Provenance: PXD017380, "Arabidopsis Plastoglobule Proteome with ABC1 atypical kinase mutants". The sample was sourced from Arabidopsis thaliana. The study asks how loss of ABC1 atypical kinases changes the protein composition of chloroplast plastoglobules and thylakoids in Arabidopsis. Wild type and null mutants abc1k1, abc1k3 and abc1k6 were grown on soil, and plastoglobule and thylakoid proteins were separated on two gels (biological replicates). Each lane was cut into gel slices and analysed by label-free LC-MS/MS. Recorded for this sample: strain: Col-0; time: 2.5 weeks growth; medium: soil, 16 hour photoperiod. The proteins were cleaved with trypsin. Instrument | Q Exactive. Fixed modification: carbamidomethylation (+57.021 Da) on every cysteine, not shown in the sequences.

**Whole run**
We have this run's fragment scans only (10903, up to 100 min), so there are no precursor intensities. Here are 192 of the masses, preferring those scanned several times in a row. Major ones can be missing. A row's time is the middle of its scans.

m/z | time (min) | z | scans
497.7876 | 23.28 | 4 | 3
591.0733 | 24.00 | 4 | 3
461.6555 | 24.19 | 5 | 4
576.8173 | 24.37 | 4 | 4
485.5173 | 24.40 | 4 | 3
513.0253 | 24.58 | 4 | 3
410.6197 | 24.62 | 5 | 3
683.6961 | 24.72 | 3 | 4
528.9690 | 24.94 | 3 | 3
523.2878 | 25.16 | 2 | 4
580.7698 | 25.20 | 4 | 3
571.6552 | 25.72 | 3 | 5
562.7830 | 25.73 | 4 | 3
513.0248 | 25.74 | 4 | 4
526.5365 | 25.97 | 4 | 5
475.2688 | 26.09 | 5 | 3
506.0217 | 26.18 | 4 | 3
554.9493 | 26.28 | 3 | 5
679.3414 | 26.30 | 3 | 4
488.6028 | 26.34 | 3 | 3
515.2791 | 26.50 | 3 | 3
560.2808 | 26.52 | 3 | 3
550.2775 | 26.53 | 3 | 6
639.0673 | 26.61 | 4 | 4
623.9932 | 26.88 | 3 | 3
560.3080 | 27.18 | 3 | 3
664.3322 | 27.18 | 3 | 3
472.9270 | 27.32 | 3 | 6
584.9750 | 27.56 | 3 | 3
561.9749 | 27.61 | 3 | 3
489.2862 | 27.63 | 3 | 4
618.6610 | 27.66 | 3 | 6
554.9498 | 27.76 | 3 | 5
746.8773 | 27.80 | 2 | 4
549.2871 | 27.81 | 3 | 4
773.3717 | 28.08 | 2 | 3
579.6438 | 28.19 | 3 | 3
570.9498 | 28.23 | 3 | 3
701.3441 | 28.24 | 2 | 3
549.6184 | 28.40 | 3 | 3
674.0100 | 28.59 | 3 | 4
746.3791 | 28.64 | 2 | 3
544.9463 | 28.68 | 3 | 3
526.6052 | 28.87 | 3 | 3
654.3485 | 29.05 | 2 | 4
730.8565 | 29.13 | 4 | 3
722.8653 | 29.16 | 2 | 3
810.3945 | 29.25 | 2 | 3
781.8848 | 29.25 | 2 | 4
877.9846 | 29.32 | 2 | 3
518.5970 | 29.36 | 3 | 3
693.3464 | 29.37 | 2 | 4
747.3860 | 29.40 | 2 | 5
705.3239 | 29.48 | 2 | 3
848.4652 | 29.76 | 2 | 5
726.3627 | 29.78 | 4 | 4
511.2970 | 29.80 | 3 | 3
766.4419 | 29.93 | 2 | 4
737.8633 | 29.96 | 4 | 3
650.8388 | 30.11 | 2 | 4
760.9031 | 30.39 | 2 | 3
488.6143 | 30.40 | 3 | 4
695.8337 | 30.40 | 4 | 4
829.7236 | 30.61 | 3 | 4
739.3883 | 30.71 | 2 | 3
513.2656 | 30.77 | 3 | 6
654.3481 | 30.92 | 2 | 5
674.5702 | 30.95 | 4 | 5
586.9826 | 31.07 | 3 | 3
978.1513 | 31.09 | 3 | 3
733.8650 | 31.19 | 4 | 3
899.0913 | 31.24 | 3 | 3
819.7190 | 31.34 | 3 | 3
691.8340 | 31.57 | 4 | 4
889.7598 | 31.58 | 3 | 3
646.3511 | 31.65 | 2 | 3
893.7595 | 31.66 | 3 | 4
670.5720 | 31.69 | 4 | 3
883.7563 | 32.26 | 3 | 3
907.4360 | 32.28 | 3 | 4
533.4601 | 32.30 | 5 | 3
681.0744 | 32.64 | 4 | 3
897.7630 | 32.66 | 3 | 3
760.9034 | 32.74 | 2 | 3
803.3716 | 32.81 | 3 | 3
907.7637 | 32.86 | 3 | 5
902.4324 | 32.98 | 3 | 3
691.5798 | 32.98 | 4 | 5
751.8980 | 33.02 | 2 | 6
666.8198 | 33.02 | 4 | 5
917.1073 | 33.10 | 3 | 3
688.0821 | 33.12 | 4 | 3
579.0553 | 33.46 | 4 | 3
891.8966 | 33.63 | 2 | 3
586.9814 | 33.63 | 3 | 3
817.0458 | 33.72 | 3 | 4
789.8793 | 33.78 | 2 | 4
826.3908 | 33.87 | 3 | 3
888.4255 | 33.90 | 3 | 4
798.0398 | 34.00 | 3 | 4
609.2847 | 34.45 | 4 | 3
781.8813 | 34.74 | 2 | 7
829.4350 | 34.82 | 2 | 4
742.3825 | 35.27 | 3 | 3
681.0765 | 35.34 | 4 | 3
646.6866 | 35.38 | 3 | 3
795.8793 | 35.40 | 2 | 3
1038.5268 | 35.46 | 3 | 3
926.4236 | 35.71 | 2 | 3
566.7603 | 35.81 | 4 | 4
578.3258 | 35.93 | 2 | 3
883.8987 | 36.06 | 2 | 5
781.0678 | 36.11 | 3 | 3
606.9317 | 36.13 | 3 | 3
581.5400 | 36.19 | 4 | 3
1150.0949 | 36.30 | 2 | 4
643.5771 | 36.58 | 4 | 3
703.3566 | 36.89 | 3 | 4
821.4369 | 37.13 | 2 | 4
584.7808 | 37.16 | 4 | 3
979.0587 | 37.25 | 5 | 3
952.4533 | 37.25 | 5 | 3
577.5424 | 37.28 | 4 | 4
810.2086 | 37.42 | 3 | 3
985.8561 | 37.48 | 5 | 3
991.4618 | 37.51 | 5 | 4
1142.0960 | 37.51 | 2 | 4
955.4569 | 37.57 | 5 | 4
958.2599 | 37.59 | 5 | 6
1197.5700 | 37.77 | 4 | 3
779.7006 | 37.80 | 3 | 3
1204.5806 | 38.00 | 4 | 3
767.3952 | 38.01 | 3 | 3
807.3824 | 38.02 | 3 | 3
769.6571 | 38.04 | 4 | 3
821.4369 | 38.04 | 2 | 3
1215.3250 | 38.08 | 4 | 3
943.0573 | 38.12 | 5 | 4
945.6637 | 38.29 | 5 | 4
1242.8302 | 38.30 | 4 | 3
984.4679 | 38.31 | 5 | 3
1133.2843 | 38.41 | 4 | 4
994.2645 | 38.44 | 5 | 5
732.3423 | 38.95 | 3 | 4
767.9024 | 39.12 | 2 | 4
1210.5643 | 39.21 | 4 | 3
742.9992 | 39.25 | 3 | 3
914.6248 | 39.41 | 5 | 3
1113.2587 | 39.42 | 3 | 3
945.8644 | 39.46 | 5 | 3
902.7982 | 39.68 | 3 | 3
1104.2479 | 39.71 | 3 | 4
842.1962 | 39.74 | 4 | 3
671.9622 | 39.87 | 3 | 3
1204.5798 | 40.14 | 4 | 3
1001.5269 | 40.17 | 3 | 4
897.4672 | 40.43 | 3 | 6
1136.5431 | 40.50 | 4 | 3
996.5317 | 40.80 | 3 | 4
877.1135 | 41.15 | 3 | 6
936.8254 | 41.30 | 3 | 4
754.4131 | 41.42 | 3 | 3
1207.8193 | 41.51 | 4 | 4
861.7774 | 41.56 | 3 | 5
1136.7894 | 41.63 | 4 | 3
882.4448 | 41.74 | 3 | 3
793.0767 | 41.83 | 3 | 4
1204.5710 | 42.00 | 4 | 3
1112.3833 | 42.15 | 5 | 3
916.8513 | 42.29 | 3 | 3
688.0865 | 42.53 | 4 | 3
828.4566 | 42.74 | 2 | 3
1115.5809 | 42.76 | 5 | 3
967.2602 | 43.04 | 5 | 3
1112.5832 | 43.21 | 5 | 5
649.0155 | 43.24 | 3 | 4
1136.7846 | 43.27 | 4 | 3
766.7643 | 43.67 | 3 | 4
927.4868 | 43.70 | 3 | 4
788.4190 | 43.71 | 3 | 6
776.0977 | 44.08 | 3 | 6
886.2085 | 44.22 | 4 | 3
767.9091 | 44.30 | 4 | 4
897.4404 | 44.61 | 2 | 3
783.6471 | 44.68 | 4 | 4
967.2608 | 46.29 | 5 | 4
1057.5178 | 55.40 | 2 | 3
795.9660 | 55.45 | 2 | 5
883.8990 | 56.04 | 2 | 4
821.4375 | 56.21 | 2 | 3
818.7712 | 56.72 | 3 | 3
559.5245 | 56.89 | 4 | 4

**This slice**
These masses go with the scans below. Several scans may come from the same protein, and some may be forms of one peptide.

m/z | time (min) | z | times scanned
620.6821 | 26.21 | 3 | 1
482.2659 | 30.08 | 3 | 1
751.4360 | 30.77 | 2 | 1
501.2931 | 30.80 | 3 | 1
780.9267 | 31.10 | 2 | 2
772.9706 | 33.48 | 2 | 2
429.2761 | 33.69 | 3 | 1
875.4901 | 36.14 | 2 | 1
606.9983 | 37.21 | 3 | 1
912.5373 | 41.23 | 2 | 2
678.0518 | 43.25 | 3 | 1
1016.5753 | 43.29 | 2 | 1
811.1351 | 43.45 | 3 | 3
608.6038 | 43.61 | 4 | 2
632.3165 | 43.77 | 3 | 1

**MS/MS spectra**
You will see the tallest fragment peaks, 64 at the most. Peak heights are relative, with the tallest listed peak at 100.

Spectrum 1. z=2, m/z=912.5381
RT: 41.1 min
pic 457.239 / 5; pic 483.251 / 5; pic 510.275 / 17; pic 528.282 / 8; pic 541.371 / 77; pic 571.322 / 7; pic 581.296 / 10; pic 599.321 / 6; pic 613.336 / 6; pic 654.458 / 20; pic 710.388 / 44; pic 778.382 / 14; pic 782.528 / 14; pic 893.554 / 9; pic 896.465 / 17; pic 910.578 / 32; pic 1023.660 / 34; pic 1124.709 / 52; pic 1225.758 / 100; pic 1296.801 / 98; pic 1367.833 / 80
Ion assignments:
ion	m/z
y5	541.371
y6 +L	654.458
y7 +Q	782.528
y8 +Q	910.578
y9 +L	1023.660
y10 +T	1124.709
y11 +T	1225.758
y12 +A	1296.801
y13 +A	1367.833
b5	457.239
b6 +A	528.282
b7 +A	599.321
y8-NH3	893.554
b6-H2O	510.275
a7	571.322
Rank 1: SALGQAATTLQQLPALIK
Probability: 99%

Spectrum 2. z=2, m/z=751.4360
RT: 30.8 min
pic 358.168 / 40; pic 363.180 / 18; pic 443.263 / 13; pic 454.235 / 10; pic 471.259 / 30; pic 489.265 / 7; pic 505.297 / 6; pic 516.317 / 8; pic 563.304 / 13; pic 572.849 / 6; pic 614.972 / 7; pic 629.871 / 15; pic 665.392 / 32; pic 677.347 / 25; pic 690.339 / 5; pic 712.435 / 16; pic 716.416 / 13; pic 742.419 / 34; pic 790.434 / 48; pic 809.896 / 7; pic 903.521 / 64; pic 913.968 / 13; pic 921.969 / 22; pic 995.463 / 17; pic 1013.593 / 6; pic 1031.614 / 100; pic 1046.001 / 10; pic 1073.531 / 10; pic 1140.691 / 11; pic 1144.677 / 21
Ion assignments:
ion	m/z
y5	563.304
y6 +N	677.347
y7 +L	790.434
y8 +L	903.521
y9 +K	1031.614
y9(2+)	516.317
y10 +I	1144.677
y10(2+)	572.849
y11(2+) +N	629.871
y12(2+) +A	665.392
b4	358.168
b5 +I	471.259
b7 +KL	712.435
y8-H2O(2+)	443.263
y9-H2O	1013.593
b5-NH3	454.235
b10-NH3(2+)	505.297
p-H2O(2+)	742.419
Rank 1: ATANIKLLNSIESK
Probability: 99%

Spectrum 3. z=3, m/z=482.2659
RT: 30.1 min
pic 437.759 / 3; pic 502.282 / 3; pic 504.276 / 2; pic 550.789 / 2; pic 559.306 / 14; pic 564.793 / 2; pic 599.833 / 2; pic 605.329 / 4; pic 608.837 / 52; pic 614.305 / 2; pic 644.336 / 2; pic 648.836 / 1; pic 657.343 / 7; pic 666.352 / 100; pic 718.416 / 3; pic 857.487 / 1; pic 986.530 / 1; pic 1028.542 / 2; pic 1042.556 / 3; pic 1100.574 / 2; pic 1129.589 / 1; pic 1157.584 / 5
Ion assignments:
ion	m/z
y4	504.276
y5 +T	605.329
y6 +I	718.416
y7(2+) +R	437.759
y8(2+) +E	502.282
y9(2+) +N	559.306
y10(2+) +V	608.837
y11(2+) +D	666.352
b9	1028.542
y7-NH3	857.487
y8-NH3	986.530
y9-NH3	1100.574
y9-NH3(2+)	550.789
y10-H2O(2+)	599.833
y11-H2O(2+)	657.343
Rank 1: IDVNERITSLER
Probability: 99%

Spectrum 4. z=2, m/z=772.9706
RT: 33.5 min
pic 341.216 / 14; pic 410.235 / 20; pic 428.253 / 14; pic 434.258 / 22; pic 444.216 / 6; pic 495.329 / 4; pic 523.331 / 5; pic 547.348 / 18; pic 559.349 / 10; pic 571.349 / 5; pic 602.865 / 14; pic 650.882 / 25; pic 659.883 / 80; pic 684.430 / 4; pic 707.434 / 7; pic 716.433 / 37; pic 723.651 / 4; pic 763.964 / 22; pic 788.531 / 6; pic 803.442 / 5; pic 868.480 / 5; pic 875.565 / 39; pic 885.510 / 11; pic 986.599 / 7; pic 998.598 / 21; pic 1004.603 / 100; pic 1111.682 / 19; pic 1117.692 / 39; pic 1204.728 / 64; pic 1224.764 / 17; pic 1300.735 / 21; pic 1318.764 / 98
Ion assignments:
ion	m/z
y4	434.258
y5 +I	547.348
y7 +KI	788.531
y8 +S	875.565
y9 +E	1004.603
y10 +I	1117.692
y10(2+)	559.349
y11 +S	1204.728
y11(2+)	602.865
y12 +N	1318.764
y12(2+)	659.883
y13(2+) +L	716.433
b3 +LLN	341.216
b4 +S	428.253
b8	885.510
b9 +I	998.598
b10 +I	1111.682
b11 +L	1224.764
y9-H2O	986.599
y12-H2O(2+)	650.882
y13-H2O(2+)	707.434
b5-H2O	523.331
b8-NH3	868.480
p-H2O(2+)	763.964
Rank 1: LLNSIESKIILSSK
Probability: 99%

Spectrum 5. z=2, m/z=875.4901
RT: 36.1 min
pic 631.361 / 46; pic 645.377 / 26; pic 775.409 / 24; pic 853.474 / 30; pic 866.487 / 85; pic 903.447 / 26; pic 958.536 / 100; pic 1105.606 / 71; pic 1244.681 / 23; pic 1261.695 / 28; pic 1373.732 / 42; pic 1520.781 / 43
Ion assignments:
ion	m/z
y9	958.536
y10 +F	1105.606
b5	645.377
b11	1261.695
b11(2+)	631.361
y12-NH3	1373.732
y13-NH3	1520.781
b6-NH3	775.409
b11-NH3	1244.681
p-H2O(2+)	866.487
Rank 1: VIFERFPSTLANLSR
Probability: 60%
Other contenders: something else, 40%

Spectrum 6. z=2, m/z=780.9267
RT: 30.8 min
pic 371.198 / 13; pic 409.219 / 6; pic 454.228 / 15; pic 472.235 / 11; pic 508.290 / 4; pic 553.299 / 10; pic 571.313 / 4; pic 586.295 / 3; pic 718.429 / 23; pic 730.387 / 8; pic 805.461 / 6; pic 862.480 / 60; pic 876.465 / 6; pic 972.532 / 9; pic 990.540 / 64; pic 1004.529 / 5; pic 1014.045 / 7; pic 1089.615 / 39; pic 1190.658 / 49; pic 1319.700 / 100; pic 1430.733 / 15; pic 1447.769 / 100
Ion assignments: no assignments
Rank 1: no reliable match

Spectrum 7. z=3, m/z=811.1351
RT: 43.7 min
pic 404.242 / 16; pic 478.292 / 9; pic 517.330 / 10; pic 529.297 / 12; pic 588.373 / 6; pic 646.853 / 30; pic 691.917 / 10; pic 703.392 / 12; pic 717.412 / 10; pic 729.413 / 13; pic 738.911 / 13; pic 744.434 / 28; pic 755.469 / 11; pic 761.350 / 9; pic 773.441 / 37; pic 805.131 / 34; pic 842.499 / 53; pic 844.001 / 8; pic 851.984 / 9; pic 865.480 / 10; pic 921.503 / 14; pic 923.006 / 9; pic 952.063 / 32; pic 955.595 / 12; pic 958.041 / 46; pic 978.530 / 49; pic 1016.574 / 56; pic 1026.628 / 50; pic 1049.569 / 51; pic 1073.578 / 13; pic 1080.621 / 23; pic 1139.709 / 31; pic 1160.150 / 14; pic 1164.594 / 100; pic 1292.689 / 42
Ion assignments:
ion	m/z
y5	517.330
y6 +A	588.373
y7 +E	717.412
y9 +GF	921.503
y10 +G	978.530
y11 +A	1049.569
y12 +D	1164.594
y13 +K	1292.689
y13(2+)	646.853
y14(2+) +L	703.392
y15(2+) +A	738.911
y17(2+) +LL	851.984
y19(2+) +SL	952.063
y20(2+) +E	1016.574
y21(2+) +K	1080.621
y22(3+) +A	744.434
y23(3+) +S	773.441
b5	529.297
b7 +SL	729.413
b8 +L	842.499
b9 +L	955.595
b9(2+)	478.292
b10 +A	1026.628
b11 +L	1139.709
b13(2+) +KD	691.917
b19(2+)	958.041
p-H2O(3+)	805.131
Rank 1: LSAKESLLLALKDAGGFEALVTGK
Probability: 99%

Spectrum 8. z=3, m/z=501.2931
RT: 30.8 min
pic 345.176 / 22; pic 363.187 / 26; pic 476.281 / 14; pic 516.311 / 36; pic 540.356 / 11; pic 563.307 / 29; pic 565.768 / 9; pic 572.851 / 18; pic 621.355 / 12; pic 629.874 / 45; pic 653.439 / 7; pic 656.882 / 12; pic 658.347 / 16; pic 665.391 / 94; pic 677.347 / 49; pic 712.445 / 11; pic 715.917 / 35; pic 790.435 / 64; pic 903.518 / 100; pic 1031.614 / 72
The same neutral mass as scan 2, at another charge and at about the same time. The peaks in common include scan 2's y6, y7, y8, y9, y9(2+), y10(2+), y11(2+) and y12(2+).
Ion assignments:
ion	m/z
y3 +ESK	363.187
y5 +SI	563.307
y6 +N	677.347
y7 +L	790.435
y8 +L	903.518
y9 +K	1031.614
y9(2+)	516.311
y10(2+) +I	572.851
y11(2+) +N	629.874
y12(2+) +A	665.391
y13(2+) +T	715.917
b7	712.445
y3-H2O	345.176
y11-NH3(2+)	621.355
y12-NH3(2+)	656.882
Rank 1: ATANIKLLNSIESK
Probability: 99%

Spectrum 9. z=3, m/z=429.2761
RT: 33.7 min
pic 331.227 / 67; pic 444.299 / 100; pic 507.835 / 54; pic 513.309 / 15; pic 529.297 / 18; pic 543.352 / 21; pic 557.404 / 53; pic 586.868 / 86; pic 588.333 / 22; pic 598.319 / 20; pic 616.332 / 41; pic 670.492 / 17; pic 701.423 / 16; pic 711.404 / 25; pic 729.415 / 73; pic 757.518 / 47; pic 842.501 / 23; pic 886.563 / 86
Compared with scan 7, the neutral mass is about 1145.58 Da lighter. Recurring here: scan 7's b5, b7 and b8. Moved by the same mass, divided by the ion's charge: that scan's y21(2+) to 507.835 (y9(2+) here).
Ion assignments:
ion	m/z
y5	557.404
y6 +L	670.492
y7 +S	757.518
y8 +E	886.563
y9(2+) +K	507.835
y10(2+) +A	543.352
y11(2+) +S	586.868
b5	529.297
b6 +S	616.332
b7 +L	729.415
b8 +L	842.501
b6-H2O	598.319
b7-H2O	711.404
a7	701.423
Rank 1: LSAKESLLLALK
Probability: 99%

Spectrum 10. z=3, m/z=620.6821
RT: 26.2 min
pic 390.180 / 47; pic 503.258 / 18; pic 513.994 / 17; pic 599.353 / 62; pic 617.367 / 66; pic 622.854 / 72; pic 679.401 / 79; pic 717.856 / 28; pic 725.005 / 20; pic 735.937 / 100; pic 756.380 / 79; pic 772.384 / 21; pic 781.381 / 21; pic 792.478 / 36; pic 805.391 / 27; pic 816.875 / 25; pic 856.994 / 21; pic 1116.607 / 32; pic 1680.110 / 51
Ion assignments:
ion	m/z
y6	617.367
y11	1116.607
y12(2+) +K	622.854
y13(2+) +I	679.401
y14(2+) +L	735.937
y15(2+) +I	792.478
y16(2+) +E	856.994
b4	503.258
y6-H2O	599.353
Rank 1: M[+15.9949]EILIKDANAKATANIK
Probability: 90%

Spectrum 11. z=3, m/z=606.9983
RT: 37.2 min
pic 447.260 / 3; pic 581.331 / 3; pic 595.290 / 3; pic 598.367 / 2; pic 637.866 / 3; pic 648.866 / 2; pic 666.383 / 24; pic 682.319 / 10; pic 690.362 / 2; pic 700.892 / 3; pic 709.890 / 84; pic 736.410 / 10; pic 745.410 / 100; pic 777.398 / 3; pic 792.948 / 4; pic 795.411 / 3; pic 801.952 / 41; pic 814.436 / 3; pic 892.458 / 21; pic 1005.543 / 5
Ion assignments:
ion	m/z
y5	595.290
y6 +S	682.319
y7 +L	795.411
y8 +P	892.458
y9 +I	1005.543
y10(2+) +R	581.331
y11(2+) +L	637.866
y12(2+) +G	666.383
y13(2+) +S	709.890
y14(2+) +A	745.410
y15(2+) +L	801.952
b8	814.436
y7-H2O	777.398
y13-H2O(2+)	700.892
y14-H2O(2+)	736.410
y15-H2O(2+)	792.948
Rank 1: DTLASGLRIPLSGSFER
Probability: 99%

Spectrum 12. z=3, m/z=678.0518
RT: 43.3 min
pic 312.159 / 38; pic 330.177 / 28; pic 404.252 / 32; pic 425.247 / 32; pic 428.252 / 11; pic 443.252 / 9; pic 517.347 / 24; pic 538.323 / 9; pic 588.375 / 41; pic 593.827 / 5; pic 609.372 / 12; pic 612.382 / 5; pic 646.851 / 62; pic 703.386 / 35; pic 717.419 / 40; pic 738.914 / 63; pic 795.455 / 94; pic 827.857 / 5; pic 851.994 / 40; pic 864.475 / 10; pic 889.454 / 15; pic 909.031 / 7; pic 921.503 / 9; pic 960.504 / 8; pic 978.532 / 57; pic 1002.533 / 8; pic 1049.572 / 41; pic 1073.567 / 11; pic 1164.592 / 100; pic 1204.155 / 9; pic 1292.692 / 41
Against scan 7, this peptide measures about 399.25 Da lighter. The peaks in common include that scan's y10, y11, y12, y13, y13(2+), y14(2+), y15(2+) and y17(2+). Shifted by that mass: scan 7's b8 to 443.252 (b4 here).
Ion assignments:
ion	m/z
y4	404.252
y6 +AL	588.375
y7 +E	717.419
y8 +F	864.475
y9 +G	921.503
y10 +G	978.532
y11 +A	1049.572
y12 +D	1164.592
y13 +K	1292.692
y13(2+)	646.851
y14(2+) +L	703.386
y15(2+) +A	738.914
y16(2+) +L	795.455
y17(2+) +L	851.994
b4	443.252
b3-H2O	312.159
b4-H2O	425.247
b5-H2O	538.323
b6-H2O	609.372
int(ALKD)	428.252
Rank 1: ESLLLALKDAGGFEALVTGK
Probability: 99%

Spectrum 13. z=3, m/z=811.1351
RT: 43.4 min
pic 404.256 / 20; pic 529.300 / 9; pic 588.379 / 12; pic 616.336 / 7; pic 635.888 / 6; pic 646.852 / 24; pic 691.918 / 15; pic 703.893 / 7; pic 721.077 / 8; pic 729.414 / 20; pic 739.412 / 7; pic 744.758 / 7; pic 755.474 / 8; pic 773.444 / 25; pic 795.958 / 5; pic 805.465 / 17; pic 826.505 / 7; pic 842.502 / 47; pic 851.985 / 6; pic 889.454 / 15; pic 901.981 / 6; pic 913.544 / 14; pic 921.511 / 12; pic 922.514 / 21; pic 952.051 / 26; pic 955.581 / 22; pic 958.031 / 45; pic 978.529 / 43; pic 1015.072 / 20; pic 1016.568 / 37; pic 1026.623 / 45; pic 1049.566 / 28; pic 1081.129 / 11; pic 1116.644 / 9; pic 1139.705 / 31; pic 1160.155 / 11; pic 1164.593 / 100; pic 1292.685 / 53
Same precursor as scan 7 and at about the same time. Shared peaks include scan 7's y11, y12, y13, y13(2+), y17(2+), y19(2+), y20(2+) and y23(3+).
Ion assignments:
ion	m/z
y4	404.256
y6 +AL	588.379
y9 +GFE	921.511
y10 +G	978.529
y11 +A	1049.566
y12 +D	1164.593
y13 +K	1292.685
y13(2+)	646.852
y17(2+)	851.985
y19(2+) +SL	952.051
y20(2+) +E	1016.568
y23(3+) +SAK	773.444
b5	529.300
b6 +S	616.336
b7 +L	729.414
b8 +L	842.502
b9 +L	955.581
b10 +A	1026.623
b11 +L	1139.705
b13(2+) +KD	691.918
b18(2+)	922.514
b19(2+) +A	958.031
p-NH3(3+)	805.465
Rank 1: LSAKESLLLALKDAGGFEALVTGK
Probability: 99%

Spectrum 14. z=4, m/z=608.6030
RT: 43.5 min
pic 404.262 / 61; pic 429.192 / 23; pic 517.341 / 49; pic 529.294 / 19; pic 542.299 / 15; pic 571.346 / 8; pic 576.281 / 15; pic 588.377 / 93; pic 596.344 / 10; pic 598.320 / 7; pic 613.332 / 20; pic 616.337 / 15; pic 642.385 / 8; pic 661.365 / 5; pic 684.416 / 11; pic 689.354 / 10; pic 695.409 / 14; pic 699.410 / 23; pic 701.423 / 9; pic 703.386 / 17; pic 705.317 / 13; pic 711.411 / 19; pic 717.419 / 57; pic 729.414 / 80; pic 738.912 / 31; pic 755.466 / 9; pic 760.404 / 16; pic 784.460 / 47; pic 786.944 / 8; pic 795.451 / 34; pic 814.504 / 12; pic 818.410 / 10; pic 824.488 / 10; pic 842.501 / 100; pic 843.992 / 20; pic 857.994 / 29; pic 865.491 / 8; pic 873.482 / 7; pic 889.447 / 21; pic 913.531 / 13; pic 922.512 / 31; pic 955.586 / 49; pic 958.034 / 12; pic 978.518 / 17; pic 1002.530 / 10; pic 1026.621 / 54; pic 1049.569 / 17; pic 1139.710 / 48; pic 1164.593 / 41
Same neutral mass as scan 7, at another charge and at about the same time. Shared peaks include that scan's y5, y6, y7, y10, y11, y12, y14(2+) and y15(2+).
Ion assignments:
ion	m/z
y5	517.341
y6 +A	588.377
y7 +E	717.419
y10 +GGF	978.518
y11 +A	1049.569
y12 +D	1164.593
y14(2+) +LK	703.386
y15(2+) +A	738.912
y16(2+) +L	795.451
b5	529.294
b6 +S	616.337
b7 +L	729.414
b8 +L	842.501
b9 +L	955.586
b10 +A	1026.621
b11 +L	1139.710
b16(2+)	784.460
b17(2+) +F	857.994
b18(2+) +E	922.512
b19(2+) +A	958.034
y6-NH3	571.346
y7-H2O	699.410
y16-NH3(2+)	786.944
b6-H2O	598.320
b7-H2O	711.411
b8-H2O	824.488
a7	701.423
a8	814.504
Rank 1: LSAKESLLLALKDAGGFEALVTGK
Probability: 99%

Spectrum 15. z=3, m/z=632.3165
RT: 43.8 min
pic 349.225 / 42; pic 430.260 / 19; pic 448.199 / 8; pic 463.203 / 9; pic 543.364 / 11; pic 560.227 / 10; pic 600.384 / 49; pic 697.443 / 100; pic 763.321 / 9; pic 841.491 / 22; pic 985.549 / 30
Ion assignments:
ion	m/z
y5	543.364
y6 +G	600.384
y7 +P	697.443
y7(2+)	349.225
y9 +GS	841.491
y11 +GS	985.549
b3 +WNF	448.199
b5 +EW	763.321
int(FEW)	463.203
Rank 1: WNFEWFGSGSPGLLAAR
Probability: 90%

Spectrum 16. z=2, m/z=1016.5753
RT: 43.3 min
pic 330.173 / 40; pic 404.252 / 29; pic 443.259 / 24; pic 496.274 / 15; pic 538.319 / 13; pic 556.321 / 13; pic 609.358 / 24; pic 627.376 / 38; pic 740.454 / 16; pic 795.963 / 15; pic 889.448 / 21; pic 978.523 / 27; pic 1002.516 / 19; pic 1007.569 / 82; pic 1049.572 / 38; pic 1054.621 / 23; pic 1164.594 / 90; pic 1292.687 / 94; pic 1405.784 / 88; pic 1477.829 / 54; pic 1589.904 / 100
Same neutral mass as scan 12, at another charge and at about the same time. Shared peaks include scan 12's b4, y4, y10, y11, y12 and y13.
Ion assignments:
ion	m/z
y4	404.252
y10	978.523
y11 +A	1049.572
y12 +D	1164.594
y13 +K	1292.687
y14 +L	1405.784
y16 +LA	1589.904
b3 +ESL	330.173
b4 +L	443.259
b6 +LA	627.376
b7 +L	740.454
b10 +KDA	1054.621
b11(2+) +G	556.321
b5-H2O	538.319
b6-H2O	609.358
p-H2O(2+)	1007.569
Rank 1: ESLLLALKDAGGFEALVTGK
Probability: 90%

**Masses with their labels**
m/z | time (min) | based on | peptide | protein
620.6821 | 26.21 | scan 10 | M[+15.9949]EILIKDANAKATANIK | PAP13
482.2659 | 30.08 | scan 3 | IDVNERITSLER | PAP13
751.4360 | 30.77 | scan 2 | ATANIKLLNSIESK | PAP13
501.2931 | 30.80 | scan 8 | ATANIKLLNSIESK | PAP13
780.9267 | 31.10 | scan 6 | unknown | -
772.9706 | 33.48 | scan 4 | LLNSIESKIILSSK | PAP13
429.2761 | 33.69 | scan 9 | LSAKESLLLALK | PAP13
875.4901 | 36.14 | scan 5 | VIFERFPSTLANLSR (uncertain) | PAP13, if the peptide is right
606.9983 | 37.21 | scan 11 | DTLASGLRIPLSGSFER | PAP13
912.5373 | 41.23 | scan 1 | SALGQAATTLQQLPALIK | PAP13
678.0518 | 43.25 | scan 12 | ESLLLALKDAGGFEALVTGK | PAP13
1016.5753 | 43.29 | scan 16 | ESLLLALKDAGGFEALVTGK | PAP13
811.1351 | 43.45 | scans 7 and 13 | LSAKESLLLALKDAGGFEALVTGK | PAP13
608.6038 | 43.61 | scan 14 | LSAKESLLLALKDAGGFEALVTGK | PAP13
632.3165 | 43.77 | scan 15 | WNFEWFGSGSPGLLAAR | PAP13

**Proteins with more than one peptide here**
- Scans 1, 2, 3, 4, 7, 8, 9, 10, 11, 12, 13, 14, 15 and 16: 10 peptides of Probable plastid-lipid-associated protein 13, chloroplastic (PAP13, Q8S9M1). These scans cover residues 69-92, 99-110, 127-143, 159-189 and 223-257 of its 299 residues. Scan 5 may belong here too.